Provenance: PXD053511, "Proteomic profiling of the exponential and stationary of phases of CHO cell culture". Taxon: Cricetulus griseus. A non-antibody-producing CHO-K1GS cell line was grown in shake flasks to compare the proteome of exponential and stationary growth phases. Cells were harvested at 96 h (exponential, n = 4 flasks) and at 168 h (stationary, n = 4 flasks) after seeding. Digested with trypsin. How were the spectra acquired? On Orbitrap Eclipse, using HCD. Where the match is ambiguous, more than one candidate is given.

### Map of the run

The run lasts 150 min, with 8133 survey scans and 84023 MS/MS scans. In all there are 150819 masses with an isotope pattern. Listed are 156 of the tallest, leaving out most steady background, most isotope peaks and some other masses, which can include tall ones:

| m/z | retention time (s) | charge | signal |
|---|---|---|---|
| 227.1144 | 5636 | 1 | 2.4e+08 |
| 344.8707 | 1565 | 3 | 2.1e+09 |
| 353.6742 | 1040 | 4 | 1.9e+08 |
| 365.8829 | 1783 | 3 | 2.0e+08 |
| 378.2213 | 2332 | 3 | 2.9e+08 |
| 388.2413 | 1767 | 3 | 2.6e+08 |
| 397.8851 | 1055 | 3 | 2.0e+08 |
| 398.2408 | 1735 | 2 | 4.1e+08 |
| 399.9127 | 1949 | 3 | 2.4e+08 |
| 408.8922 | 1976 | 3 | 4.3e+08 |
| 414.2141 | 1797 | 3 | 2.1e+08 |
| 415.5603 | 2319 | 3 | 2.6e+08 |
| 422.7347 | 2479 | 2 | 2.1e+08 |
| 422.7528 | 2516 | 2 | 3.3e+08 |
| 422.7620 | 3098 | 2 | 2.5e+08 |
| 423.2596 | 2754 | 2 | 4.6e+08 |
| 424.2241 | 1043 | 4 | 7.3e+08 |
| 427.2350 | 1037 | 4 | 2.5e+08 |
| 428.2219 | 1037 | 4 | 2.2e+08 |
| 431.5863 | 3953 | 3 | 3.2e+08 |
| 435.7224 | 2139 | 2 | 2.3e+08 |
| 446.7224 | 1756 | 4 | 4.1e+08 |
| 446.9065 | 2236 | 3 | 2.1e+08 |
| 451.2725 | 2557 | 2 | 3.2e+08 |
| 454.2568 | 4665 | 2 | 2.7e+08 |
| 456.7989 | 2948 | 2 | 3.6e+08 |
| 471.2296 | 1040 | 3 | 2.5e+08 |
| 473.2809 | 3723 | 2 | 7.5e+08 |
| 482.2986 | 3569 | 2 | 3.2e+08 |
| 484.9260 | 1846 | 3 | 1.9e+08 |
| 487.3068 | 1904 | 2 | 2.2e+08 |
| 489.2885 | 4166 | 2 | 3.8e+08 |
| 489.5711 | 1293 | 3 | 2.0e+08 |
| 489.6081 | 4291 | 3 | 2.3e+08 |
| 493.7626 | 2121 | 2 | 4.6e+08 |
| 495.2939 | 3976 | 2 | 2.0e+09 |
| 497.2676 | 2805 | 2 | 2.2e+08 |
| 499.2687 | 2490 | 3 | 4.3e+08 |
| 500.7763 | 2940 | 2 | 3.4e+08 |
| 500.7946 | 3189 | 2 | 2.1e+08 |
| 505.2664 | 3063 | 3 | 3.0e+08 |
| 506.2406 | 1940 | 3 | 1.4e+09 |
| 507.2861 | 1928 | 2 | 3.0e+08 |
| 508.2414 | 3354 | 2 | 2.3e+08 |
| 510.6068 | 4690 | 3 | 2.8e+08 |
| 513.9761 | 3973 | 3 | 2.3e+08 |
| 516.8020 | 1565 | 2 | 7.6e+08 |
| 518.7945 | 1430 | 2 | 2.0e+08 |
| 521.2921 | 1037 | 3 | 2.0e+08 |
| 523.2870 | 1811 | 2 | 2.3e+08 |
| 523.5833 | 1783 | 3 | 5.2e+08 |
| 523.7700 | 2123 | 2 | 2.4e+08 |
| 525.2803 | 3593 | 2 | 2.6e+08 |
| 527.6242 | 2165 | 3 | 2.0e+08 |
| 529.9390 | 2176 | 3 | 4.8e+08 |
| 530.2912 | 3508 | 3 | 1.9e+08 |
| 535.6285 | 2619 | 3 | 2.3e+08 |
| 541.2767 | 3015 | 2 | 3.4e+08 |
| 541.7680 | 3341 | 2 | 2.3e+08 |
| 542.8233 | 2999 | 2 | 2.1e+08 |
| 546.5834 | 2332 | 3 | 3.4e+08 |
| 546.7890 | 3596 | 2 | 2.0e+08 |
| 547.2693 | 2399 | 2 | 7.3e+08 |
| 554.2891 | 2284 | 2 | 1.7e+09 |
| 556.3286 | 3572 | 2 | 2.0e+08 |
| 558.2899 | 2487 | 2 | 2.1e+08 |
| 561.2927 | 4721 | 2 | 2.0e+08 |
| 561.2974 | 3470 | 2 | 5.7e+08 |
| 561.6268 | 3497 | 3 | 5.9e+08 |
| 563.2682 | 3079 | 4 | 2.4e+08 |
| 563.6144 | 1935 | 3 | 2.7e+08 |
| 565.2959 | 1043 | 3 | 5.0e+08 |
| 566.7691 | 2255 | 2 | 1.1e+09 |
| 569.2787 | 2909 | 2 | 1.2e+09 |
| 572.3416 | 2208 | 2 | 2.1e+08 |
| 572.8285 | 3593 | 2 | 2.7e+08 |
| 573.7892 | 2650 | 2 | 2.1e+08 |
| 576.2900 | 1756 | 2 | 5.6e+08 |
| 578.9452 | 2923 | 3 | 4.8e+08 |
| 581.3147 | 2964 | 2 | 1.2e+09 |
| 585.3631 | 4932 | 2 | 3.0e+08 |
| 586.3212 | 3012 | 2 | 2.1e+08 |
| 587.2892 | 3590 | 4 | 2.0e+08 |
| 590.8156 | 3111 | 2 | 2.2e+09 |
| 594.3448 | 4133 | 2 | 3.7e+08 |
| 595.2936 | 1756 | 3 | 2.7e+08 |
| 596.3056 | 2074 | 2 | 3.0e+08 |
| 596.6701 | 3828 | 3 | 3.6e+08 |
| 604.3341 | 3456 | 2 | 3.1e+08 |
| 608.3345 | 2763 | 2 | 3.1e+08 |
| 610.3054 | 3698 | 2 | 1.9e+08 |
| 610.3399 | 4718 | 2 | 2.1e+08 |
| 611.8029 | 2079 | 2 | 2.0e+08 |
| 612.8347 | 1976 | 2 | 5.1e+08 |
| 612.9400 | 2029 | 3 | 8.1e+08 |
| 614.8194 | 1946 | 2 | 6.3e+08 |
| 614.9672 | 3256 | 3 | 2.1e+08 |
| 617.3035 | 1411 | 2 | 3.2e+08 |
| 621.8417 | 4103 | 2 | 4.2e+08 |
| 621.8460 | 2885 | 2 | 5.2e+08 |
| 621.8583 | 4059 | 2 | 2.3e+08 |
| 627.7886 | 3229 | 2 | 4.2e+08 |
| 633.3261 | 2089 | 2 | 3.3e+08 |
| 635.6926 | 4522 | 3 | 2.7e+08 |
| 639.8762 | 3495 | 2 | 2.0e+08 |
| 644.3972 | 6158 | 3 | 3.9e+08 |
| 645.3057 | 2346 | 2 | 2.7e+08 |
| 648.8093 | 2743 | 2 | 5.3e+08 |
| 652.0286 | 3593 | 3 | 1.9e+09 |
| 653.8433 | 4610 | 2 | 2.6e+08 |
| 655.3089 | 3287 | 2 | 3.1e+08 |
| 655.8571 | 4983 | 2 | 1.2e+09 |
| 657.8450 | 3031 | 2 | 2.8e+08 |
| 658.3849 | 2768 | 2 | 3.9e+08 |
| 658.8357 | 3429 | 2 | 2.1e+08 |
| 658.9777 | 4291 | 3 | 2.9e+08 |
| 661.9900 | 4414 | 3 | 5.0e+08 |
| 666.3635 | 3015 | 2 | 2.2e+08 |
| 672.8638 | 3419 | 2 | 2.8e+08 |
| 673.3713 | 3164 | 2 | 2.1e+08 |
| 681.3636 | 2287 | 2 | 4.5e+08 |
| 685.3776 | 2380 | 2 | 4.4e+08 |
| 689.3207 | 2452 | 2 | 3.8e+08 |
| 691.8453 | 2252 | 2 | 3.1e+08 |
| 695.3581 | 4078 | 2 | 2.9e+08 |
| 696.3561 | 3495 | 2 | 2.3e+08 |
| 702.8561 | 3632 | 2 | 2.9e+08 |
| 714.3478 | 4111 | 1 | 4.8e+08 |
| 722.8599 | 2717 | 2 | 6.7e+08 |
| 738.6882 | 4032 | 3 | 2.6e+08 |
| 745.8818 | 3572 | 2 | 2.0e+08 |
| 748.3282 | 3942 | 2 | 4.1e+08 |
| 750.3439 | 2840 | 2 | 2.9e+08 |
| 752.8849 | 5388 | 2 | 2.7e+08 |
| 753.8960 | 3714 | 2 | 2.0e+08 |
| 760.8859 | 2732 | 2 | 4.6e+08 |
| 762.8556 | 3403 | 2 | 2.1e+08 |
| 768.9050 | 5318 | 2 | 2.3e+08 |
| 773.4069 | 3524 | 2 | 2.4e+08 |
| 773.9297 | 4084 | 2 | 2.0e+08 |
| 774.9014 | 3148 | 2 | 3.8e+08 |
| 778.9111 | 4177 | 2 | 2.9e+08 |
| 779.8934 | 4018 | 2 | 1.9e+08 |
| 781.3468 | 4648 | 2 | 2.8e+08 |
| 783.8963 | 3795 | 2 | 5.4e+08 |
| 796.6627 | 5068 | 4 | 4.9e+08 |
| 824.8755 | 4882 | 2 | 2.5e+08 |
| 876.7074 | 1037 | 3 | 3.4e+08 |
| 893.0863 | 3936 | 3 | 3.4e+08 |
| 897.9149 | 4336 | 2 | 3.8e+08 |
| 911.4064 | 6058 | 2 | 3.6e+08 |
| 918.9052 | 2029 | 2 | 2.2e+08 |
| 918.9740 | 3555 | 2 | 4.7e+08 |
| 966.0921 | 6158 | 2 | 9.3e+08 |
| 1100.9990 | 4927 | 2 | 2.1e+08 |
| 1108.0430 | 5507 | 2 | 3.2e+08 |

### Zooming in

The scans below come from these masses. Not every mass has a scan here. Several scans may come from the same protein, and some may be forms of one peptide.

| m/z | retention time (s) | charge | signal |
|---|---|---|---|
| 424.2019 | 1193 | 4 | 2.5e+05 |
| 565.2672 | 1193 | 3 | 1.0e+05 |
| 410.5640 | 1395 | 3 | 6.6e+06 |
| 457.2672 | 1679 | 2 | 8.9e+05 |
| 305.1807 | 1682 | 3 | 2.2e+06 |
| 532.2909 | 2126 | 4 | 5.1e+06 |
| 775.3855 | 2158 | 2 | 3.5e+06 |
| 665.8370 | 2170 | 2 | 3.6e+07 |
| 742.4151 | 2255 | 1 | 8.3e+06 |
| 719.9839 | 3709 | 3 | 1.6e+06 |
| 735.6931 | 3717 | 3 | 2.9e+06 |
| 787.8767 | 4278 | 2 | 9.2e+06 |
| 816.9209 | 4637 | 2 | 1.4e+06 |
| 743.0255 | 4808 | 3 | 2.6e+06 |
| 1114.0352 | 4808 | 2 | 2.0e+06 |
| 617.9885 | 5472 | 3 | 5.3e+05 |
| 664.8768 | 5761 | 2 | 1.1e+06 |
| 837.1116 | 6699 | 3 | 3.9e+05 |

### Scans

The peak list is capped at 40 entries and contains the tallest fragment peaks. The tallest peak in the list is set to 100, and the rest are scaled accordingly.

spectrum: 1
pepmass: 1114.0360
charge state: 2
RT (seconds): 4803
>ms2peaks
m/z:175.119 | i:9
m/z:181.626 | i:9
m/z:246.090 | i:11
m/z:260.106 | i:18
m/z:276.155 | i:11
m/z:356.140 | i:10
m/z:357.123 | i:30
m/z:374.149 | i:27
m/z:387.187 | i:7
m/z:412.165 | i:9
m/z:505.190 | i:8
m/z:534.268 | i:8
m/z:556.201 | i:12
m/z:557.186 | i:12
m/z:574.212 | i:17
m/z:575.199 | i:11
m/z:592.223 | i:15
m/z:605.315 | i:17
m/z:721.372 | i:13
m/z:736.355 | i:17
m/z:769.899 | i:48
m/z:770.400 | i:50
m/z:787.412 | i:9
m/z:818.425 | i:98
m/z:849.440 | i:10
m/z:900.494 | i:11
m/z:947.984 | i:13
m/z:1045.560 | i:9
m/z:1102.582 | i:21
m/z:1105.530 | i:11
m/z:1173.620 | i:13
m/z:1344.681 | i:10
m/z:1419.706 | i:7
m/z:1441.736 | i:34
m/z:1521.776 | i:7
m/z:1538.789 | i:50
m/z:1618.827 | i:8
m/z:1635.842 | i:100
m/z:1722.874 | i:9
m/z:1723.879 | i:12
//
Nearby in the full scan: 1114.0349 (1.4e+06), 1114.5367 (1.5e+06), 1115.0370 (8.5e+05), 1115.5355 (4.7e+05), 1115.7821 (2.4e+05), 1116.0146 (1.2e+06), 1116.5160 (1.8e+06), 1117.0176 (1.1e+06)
Top hit: QMNMSPPPGNAGPVIMSLEEK
How sure: firm, 99%
What each peak is: 246.090 is internal-MN | 260.106 is b2 | 276.155 is y2 | 356.140 is b3-H2O | 357.123 is b3-NH3 | 374.149 is b3 | 387.187 is y3-H2O | 505.190 is b4 | 534.268 is internal-PPPGNA | 574.212 is b5-H2O | 575.199 is b5-NH3 | 592.223 is b5 | 605.315 is y5 | 721.372 is y14 2+ | 736.355 is y6 | 769.899 is y15 2+ | 770.400 is y15 2+ isotope | 818.425 is y16 2+ | 849.440 is y7 | 1045.560 is y9 | 1102.582 is y10 | 1173.620 is y11 | 1344.681 is y13 | 1441.736 is y14 | 1521.776 is y15-NH3 | 1538.789 is y15 | 1618.827 is y16-NH3 | 1635.842 is y16 | 1722.874 is y17 | 1723.879 is y17 isotope

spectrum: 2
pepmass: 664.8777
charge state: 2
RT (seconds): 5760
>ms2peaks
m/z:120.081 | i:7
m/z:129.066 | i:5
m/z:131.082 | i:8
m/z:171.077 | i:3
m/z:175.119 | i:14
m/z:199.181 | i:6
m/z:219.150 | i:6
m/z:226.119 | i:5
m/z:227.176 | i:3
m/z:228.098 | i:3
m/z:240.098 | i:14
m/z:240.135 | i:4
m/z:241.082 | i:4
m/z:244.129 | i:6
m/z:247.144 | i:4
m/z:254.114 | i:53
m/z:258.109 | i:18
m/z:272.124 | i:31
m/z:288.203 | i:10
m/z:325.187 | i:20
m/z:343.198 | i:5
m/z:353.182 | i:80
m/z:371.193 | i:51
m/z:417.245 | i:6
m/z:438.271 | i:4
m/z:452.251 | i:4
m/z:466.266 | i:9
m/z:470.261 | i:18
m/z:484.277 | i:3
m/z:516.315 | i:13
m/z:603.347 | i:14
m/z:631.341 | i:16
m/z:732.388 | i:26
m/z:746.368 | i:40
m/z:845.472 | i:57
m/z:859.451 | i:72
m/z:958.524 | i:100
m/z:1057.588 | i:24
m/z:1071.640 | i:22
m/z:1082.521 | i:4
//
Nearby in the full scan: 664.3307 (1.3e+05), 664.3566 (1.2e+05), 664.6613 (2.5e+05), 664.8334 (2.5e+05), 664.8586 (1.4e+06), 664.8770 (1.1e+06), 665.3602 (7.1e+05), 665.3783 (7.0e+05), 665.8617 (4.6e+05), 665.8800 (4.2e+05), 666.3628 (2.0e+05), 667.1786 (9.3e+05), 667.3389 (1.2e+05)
Top hit: EQLILESLLDR
How sure: firm, 99%
What each peak is: 175.119 is y1 | 199.181 is internal-LI-CO | 227.176 is internal-LI | 240.098 is b2-H2O | 241.082 is b2-NH3 | 258.109 is b2 | 343.198 is a3 | 353.182 is b3-H2O | 371.193 is b3 | 466.266 is b4-H2O | 484.277 is b4 | 516.315 is y4 | 603.347 is y5 | 732.388 is y6 | 845.472 is y7 | 1071.640 is y9

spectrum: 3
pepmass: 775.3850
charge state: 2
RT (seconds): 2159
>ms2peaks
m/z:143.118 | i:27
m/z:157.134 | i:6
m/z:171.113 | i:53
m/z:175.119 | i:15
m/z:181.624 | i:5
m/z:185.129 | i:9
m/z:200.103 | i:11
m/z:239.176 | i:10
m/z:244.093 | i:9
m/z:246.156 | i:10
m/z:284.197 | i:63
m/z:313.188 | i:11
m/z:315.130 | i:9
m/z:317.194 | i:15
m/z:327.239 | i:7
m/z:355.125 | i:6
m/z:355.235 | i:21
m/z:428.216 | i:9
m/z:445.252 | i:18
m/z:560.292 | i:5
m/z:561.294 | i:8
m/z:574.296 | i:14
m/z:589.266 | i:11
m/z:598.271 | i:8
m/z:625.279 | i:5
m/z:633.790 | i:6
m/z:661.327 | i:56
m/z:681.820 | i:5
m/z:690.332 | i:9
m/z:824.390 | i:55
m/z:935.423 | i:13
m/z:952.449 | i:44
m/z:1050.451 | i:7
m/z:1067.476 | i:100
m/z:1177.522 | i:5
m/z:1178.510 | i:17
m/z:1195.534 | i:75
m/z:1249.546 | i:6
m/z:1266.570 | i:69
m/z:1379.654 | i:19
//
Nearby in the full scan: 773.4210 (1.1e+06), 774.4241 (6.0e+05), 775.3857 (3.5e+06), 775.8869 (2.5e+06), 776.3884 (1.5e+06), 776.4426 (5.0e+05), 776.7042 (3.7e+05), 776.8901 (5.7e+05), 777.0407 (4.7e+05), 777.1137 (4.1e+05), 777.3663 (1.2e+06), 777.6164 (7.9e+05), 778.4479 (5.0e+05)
Top hit: AVLAQDQYSEQAAR
How sure: firm, 99%
What each peak is: 143.118 is a2 | 157.134 is internal-LA-CO | 171.113 is b2 | 175.119 is y1 | 185.129 is internal-LA | 200.103 is internal-AQ | 244.093 is internal-QD | 246.156 is y2 | 284.197 is b3 | 313.188 is internal-LAQ | 315.130 is internal-AQD | 317.194 is y3 | 327.239 is a4 | 355.235 is b4 | 428.216 is internal-LAQD | 445.252 is y4 | 574.296 is y5 | 589.266 is y10-H2O 2+ | 598.271 is y10 2+ | 625.279 is y11-NH3 2+ | 633.790 is y11 2+ | 661.327 is y6 | 681.820 is y12-NH3 2+ | 690.332 is y12 2+ | 824.390 is y7 | 935.423 is y8-NH3 | 952.449 is y8 | 1050.451 is y9-NH3 | 1067.476 is y9 | 1177.522 is y10-H2O | 1178.510 is y10-NH3 | 1195.534 is y10 | 1249.546 is y11-NH3 | 1266.570 is y11 | 1379.654 is y12

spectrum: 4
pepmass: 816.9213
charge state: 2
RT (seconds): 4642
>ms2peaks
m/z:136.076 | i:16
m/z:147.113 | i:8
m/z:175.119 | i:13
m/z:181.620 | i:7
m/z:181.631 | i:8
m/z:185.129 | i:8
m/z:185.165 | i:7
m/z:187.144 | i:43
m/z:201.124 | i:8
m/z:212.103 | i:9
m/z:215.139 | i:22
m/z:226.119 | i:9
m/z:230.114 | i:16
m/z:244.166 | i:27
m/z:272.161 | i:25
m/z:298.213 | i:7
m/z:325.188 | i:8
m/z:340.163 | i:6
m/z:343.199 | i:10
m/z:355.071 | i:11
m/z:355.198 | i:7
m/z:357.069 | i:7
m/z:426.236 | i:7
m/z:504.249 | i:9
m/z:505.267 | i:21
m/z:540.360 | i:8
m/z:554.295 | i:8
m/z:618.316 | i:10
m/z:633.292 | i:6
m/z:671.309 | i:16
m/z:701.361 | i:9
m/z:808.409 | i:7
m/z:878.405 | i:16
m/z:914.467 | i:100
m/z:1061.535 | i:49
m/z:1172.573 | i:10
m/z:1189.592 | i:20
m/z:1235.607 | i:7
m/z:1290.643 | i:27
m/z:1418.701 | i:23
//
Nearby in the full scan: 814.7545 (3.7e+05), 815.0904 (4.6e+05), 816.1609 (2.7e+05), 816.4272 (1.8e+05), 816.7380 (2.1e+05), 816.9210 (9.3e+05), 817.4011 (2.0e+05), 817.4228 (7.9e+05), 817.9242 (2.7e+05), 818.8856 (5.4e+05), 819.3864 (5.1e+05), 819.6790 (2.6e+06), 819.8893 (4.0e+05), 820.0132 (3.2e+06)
Top hit: TLGATQFPALEMEPK
How sure: firm, 99%
What each peak is: 147.113 is y1 | 185.129 is internal-AL | 187.144 is a2 | 212.103 is internal-TQ-H2O | 215.139 is b2 | 230.114 is internal-TQ | 244.166 is y2 | 272.161 is b3 | 325.188 is b4-H2O | 343.199 is b4 | 355.198 is y3-H2O | 426.236 is b5-H2O | 504.249 is y4 | 554.295 is b6-H2O | 633.292 is y5 | 671.309 is internal-PALEME | 701.361 is b7-H2O | 808.409 is p-NH3 2+ | 914.467 is y8 | 1061.535 is y9 | 1172.573 is y10-NH3 | 1189.592 is y10 | 1290.643 is y11 | 1418.701 is y13

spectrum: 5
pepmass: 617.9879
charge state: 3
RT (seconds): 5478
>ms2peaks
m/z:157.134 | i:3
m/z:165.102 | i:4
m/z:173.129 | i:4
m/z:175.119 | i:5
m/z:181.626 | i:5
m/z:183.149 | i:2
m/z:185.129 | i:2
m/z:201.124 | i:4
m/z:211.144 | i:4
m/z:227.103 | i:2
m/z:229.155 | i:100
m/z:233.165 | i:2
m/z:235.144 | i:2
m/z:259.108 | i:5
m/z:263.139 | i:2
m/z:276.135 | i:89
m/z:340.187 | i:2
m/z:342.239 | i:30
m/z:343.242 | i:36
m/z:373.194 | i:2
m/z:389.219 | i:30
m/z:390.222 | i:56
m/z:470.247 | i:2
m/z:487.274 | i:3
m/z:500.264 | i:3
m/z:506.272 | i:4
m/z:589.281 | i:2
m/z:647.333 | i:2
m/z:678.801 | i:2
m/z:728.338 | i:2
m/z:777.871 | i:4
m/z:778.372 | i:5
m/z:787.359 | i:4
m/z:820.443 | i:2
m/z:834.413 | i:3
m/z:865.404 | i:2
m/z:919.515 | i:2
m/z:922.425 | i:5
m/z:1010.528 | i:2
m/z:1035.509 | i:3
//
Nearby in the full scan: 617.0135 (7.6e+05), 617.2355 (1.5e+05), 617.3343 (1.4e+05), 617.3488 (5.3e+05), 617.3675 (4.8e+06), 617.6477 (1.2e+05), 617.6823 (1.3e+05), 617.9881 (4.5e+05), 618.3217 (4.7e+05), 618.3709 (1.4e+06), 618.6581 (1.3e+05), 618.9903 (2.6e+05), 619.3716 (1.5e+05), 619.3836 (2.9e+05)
Top hit: ALIVVPYAEGVIPDETK and a calcium ion in place of two protons (+37.947 Da), position not fixed by the fragments
How sure: tentative, 40%
What each peak is: 157.134 is a2 | 185.129 is b2 | 589.281 is y5 | 678.801 is y12 2+ | 728.338 is y13 2+ | 777.871 is y14 2+ | 778.372 is y14 2+ isotope | 834.413 is y15 2+

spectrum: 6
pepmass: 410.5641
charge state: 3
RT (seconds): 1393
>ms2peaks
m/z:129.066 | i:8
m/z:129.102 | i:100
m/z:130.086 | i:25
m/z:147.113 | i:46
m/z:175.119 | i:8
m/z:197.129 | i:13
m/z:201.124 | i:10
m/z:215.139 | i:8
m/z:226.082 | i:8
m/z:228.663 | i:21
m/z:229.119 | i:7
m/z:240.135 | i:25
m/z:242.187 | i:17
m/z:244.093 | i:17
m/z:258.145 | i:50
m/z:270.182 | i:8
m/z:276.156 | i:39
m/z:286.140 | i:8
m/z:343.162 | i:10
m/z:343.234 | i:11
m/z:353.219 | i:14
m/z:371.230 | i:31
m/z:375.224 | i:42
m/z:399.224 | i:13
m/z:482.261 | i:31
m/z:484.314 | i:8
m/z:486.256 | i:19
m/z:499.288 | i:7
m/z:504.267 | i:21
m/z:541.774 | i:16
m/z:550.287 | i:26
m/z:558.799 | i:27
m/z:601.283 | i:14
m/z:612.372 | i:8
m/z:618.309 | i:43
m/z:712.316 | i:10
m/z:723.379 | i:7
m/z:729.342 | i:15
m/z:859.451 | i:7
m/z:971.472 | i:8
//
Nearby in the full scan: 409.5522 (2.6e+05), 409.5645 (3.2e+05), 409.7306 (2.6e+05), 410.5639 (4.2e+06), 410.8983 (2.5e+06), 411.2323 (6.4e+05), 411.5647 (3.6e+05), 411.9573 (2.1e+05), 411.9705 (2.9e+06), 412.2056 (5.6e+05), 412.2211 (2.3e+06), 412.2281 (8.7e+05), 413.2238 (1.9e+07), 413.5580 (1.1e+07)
Top hit: LKELQNEVEK
How sure: firm, 99%
What each peak is: 129.102 is y1-H2O | 130.086 is y1-NH3 | 147.113 is y1 | 201.124 is internal-EV-CO | 226.082 is internal-NE-H2O | 229.119 is internal-EV | 242.187 is b2 | 244.093 is internal-NE | 258.145 is y2-H2O | 276.156 is y2 | 343.162 is internal-NEV | 343.234 is a3 | 353.219 is b3-H2O | 371.230 is b3 | 375.224 is y3 | 484.314 is b4 | 486.256 is y4-H2O | 499.288 is internal-KELQ | 504.267 is y4 | 550.287 is y9-NH3 2+ | 558.799 is y9 2+ | 601.283 is y5-NH3 | 612.372 is b5 | 618.309 is y5 | 729.342 is y6-NH3 | 859.451 is y7 | 971.472 is y8-NH3

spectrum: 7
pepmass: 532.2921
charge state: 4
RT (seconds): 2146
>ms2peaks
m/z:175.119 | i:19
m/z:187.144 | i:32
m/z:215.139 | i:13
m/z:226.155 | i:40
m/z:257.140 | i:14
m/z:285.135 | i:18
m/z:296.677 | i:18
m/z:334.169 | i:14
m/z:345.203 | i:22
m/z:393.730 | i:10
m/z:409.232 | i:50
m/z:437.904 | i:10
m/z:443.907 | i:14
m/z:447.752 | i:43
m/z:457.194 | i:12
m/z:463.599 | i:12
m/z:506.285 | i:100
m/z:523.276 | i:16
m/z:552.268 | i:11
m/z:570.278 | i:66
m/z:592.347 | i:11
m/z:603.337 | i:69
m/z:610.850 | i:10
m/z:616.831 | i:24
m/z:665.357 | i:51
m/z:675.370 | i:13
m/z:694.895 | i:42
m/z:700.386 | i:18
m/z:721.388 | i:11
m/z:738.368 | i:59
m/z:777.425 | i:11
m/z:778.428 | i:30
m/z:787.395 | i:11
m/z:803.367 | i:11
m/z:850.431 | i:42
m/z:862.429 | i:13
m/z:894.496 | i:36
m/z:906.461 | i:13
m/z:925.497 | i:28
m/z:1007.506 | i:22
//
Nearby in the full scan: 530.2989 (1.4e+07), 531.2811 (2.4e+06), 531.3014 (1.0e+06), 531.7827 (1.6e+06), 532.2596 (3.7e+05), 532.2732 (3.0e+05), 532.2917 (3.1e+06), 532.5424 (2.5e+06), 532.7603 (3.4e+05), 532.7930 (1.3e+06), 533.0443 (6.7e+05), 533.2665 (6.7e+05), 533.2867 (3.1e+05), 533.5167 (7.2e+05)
Top hit: LPETEPAPATPKPPPPPPHR
How sure: good, 95%
What each peak is: 175.119 is y1 | 226.155 is internal-PK | 409.232 is y3 | 447.752 is y8 2+ | 457.194 is internal-PETE | 463.599 is y13 3+ | 506.285 is y4 | 552.268 is b5-H2O | 570.278 is b5 | 592.347 is internal-PATPKP | 603.337 is y5 | 610.850 is y11 2+ | 616.831 is b12 2+ | 665.357 is b13 2+ | 694.895 is y13 2+ | 700.386 is y6 | 738.368 is b7 | 894.496 is y8 | 906.461 is b9 | 1007.506 is b10

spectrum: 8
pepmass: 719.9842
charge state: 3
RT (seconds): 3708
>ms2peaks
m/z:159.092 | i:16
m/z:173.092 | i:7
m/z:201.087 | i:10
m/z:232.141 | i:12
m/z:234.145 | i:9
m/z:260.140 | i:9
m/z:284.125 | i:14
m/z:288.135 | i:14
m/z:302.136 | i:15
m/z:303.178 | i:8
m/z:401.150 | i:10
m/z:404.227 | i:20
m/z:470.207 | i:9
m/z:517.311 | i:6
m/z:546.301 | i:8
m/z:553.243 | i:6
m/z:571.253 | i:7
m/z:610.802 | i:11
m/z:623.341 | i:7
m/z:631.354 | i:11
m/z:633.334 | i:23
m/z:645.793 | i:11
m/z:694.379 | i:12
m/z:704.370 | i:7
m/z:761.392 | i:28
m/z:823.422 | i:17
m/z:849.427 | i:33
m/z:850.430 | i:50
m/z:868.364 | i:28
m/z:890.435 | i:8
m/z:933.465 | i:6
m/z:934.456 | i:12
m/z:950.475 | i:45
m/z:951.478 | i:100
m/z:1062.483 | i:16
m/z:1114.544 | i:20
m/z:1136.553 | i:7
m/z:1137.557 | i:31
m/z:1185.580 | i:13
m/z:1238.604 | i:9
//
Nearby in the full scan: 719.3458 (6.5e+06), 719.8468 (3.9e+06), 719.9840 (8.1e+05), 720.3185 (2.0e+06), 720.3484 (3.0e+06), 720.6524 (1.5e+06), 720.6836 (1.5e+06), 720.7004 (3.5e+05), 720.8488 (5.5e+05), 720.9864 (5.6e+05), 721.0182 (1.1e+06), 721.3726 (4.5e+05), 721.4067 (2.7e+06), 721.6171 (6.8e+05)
Top hit: YDHGTFFPMGDEGASSQVGR
How sure: good, 90%
What each peak is: 232.141 is y2 | 401.150 is internal-PMGD | 546.301 is y5 | 633.334 is y6 | 645.793 is y13 2+ | 704.370 is y7 | 761.392 is y8 | 868.364 is b7 | 890.435 is y9 | 1062.483 is y11
Apparently also in the isolation window: QTTVSNSQQAYQEAFEISK/3 at m/z 720.35, with 234.145 is y2 | 623.341 is y5 | 694.379 is y6 | 823.422 is y7 | 951.478 is y8 | 1114.544 is y9 | 1185.580 is y10

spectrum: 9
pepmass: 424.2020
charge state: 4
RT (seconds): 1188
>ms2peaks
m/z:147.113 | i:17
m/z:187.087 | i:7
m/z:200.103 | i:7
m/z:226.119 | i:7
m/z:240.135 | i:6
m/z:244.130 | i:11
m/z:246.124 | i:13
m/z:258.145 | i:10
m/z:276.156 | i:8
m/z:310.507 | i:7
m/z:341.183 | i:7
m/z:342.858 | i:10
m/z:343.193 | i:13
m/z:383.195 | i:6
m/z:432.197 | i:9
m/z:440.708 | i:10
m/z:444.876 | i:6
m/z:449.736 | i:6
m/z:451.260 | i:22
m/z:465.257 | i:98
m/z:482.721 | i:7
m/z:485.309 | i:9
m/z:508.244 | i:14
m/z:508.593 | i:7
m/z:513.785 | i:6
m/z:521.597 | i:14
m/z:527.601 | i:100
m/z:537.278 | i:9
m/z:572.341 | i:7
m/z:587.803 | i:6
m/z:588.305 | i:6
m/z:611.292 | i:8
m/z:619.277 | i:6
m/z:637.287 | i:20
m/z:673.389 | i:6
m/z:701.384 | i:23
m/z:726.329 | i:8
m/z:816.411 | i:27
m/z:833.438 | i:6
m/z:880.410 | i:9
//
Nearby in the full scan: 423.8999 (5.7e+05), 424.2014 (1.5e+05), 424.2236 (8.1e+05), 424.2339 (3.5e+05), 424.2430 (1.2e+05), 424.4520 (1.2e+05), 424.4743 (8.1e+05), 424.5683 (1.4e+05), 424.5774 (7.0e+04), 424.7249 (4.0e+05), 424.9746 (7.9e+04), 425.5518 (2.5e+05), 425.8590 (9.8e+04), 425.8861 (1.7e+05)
Top hit: SWAQASVTHGAHGDGGR
How sure: good, 90%
What each peak is: 246.124 is a2 | 432.197 is y9 2+ | 482.721 is y10 2+ | 611.292 is y13 2+ | 637.287 is b13-NH3 2+ | 726.329 is y8

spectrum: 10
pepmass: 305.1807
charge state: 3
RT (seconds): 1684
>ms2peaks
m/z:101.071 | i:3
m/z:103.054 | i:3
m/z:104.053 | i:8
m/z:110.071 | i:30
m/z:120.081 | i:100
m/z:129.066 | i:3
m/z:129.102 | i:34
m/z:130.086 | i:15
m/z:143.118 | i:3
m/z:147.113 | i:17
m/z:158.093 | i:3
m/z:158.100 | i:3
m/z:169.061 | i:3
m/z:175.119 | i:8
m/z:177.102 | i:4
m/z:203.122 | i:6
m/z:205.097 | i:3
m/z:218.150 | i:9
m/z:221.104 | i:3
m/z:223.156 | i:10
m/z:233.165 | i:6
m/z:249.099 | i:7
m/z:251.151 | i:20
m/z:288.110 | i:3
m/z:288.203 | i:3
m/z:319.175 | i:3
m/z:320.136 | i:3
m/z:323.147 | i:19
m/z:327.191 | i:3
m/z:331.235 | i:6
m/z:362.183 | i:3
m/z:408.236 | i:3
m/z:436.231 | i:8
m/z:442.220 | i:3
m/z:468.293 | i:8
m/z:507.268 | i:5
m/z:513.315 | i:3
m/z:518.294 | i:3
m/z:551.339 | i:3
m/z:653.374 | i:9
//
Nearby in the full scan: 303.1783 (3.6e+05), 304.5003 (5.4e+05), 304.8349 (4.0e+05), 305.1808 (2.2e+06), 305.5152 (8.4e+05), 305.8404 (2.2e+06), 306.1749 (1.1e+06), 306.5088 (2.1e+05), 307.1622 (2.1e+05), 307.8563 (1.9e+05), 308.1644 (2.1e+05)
Top hit: LFGQHLAK
How sure: firm, 99%
What each peak is: 101.071 is imm(Q) | 110.071 is imm(H) | 120.081 is imm(F) | 129.102 is y1-H2O | 130.086 is y1-NH3 | 147.113 is y1 | 177.102 is internal-FG-CO | 205.097 is internal-FG | 218.150 is y2 | 223.156 is internal-HL-CO | 233.165 is a2 | 251.151 is internal-HL | 323.147 is internal-GQH | 327.191 is y6 2+ | 331.235 is y3 | 436.231 is internal-GQHL | 468.293 is y4 | 653.374 is y6

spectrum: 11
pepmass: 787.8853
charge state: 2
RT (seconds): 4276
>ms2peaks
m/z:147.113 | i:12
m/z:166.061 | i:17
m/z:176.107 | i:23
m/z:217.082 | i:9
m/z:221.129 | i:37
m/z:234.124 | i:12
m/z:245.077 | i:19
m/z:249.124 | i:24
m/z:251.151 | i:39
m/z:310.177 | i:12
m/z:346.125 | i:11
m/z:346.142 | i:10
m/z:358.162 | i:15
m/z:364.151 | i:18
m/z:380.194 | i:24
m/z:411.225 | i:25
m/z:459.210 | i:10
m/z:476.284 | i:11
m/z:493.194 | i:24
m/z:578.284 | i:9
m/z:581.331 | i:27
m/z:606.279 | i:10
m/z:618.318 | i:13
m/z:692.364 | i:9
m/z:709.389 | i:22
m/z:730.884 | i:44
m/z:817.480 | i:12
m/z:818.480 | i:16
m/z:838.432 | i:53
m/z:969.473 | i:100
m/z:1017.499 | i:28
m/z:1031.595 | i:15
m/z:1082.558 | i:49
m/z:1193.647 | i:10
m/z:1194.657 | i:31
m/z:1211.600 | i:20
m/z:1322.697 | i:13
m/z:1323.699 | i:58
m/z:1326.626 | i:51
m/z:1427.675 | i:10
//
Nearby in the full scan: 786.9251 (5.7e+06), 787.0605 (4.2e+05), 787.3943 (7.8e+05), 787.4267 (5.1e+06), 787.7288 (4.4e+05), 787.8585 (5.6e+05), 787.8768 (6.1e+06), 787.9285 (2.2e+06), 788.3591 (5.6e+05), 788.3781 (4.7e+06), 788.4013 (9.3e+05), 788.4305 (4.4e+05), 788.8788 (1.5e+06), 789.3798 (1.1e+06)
Top hit: DMEHALAVSVFNNK
How sure: tentative, 60%
What each peak is: 147.113 is y1
Apparently also in the isolation window: IHEYNVLLDTLSR/2 at m/z 786.93, with 251.151 is b2 | 380.194 is b3 | 476.284 is y4 | 817.480 is y7 | 1193.647 is y10 | 1322.697 is y11

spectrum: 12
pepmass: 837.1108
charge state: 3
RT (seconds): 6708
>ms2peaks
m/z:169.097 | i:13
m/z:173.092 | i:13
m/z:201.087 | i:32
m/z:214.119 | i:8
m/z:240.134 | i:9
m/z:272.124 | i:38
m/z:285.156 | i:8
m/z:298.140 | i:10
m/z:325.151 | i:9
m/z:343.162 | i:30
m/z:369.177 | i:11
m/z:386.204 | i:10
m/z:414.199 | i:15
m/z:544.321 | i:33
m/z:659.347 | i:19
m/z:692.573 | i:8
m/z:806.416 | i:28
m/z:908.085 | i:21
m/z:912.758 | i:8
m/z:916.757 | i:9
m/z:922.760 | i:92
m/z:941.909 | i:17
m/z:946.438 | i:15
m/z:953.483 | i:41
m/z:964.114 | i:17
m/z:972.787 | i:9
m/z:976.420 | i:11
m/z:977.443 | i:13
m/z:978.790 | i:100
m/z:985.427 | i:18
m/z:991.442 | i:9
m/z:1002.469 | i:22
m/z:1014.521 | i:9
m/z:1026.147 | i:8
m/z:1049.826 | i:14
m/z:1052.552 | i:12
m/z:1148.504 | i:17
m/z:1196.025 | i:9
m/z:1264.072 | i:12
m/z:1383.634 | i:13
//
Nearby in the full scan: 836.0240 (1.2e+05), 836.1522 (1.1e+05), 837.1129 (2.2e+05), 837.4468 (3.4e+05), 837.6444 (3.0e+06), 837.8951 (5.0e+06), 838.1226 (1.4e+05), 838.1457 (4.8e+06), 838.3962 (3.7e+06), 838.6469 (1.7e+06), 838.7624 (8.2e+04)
Top hit: LSQAVEEDLIVGLQGLDLNPETR
How sure: tentative, 60%
What each peak is: 414.199 is y7-NH3 2+ | 1014.521 is y9

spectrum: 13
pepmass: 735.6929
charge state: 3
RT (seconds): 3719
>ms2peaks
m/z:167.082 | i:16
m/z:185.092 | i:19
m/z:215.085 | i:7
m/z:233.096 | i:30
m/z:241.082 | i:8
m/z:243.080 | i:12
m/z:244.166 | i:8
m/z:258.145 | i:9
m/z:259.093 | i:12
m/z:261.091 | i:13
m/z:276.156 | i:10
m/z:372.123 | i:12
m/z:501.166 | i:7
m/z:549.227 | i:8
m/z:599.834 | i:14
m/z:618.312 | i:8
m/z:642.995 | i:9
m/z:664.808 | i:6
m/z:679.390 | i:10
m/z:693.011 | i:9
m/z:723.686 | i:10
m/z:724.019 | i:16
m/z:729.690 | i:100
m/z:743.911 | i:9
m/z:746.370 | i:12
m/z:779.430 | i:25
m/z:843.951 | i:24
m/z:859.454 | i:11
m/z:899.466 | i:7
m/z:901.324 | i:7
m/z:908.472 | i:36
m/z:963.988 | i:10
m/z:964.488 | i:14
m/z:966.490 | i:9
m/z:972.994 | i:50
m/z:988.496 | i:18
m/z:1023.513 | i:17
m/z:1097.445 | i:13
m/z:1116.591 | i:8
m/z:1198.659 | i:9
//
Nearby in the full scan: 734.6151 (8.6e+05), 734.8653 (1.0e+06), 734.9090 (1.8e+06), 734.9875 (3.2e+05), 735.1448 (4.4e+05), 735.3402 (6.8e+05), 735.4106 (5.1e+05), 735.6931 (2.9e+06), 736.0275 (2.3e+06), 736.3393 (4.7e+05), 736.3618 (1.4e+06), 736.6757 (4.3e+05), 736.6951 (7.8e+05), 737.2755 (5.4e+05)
Relative to scan 6, this peptide measures about 975.39 Da heavier. The peaks in common include that scan's y2, y5 and y7.
Top hit: EMEEEAEKLKELQNEVEK
How sure: firm, 99%
What each peak is: 233.096 is a2 | 241.082 is internal-EE-H2O | 243.080 is b2-H2O | 258.145 is y2-H2O | 259.093 is internal-EE | 261.091 is b2 | 276.156 is y2 | 372.123 is b3-H2O | 501.166 is b4-H2O | 618.312 is y5 | 664.808 is b11-H2O 2+ | 679.390 is y11 2+ | 729.690 is p-H2O 3+ | 743.911 is y12 2+ | 746.370 is y6 | 779.430 is y13 2+ | 843.951 is y14 2+ | 859.454 is y7 | 899.466 is y15-H2O 2+ | 908.472 is y15 2+ | 963.988 is y16-H2O 2+ | 964.488 is y16-NH3 2+ | 972.994 is y16 2+ | 988.496 is y8 | 1116.591 is y9

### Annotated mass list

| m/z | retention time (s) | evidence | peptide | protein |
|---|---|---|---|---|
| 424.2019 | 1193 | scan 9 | SWAQASVTHGAHGDGGR | Prrc2a |
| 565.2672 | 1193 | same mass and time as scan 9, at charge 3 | SWAQASVTHGAHGDGGR | Prrc2a |
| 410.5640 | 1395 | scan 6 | LKELQNEVEK | Pabpn1 |
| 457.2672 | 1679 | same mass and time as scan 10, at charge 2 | LFGQHLAK | Tor1a |
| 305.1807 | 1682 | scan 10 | LFGQHLAK | Tor1a |
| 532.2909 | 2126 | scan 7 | LPETEPAPATPKPPPPPPHR | Prrc2a |
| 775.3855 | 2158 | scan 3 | AVLAQDQYSEQAAR | Protein deacetylase HDAC6 (A0A061HX70) |
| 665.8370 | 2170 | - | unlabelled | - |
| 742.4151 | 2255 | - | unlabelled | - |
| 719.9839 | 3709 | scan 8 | YDHGTFFPMGDEGASSQVGR | Protein deacetylase HDAC6 (A0A061HX70) |
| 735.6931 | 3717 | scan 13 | EMEEEAEKLKELQNEVEK | Pabpn1 |
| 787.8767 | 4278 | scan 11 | DMEHALAVSVFNNK (uncertain) | Tor1a, if the peptide is right |
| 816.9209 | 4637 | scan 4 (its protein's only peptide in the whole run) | TLGATQFPALEMEPK | Polyprenal reductase (A0A061IN42) (rests on one peptide) |
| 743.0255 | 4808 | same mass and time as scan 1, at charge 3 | QMNMSPPPGNAGPVIMSLEEK | Pabpn1 |
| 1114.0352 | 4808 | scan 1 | QMNMSPPPGNAGPVIMSLEEK | Pabpn1 |
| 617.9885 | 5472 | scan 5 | ALIVVPYAEGVIPDETK and a calcium ion in place of two protons (+37.947 Da), position not fixed by the fragments (only a guess) | Srsf11, if the peptide is right |
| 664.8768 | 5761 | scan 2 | EQLILESLLDR | Protein deacetylase HDAC6 (A0A061HX70) |
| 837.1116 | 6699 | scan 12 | LSQAVEEDLIVGLQGLDLNPETR (uncertain) | Protein deacetylase HDAC6 (A0A061HX70), if the peptide is right |

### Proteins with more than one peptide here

- Scans 1, 6 and 13: 3 peptides of Polyadenylate-binding protein 2 (Pabpn1, A0A8C2MNX0). These scans cover residues 124-162 of its 319 residues.
- Scans 2, 3 and 8: 3 peptides of Protein deacetylase HDAC6 (H671_xg20670, A0A061HX70). These scans cover residues 116-126, 570-589 and 781-794 of its 1252 residues. Scan 12 may belong here too.
- Scans 7 and 9: 2 peptides of Protein PRRC2A isoform X2 (Prrc2a, A0A9J7F0M1). These scans cover residues 141-157 and 396-415 of its 2174 residues.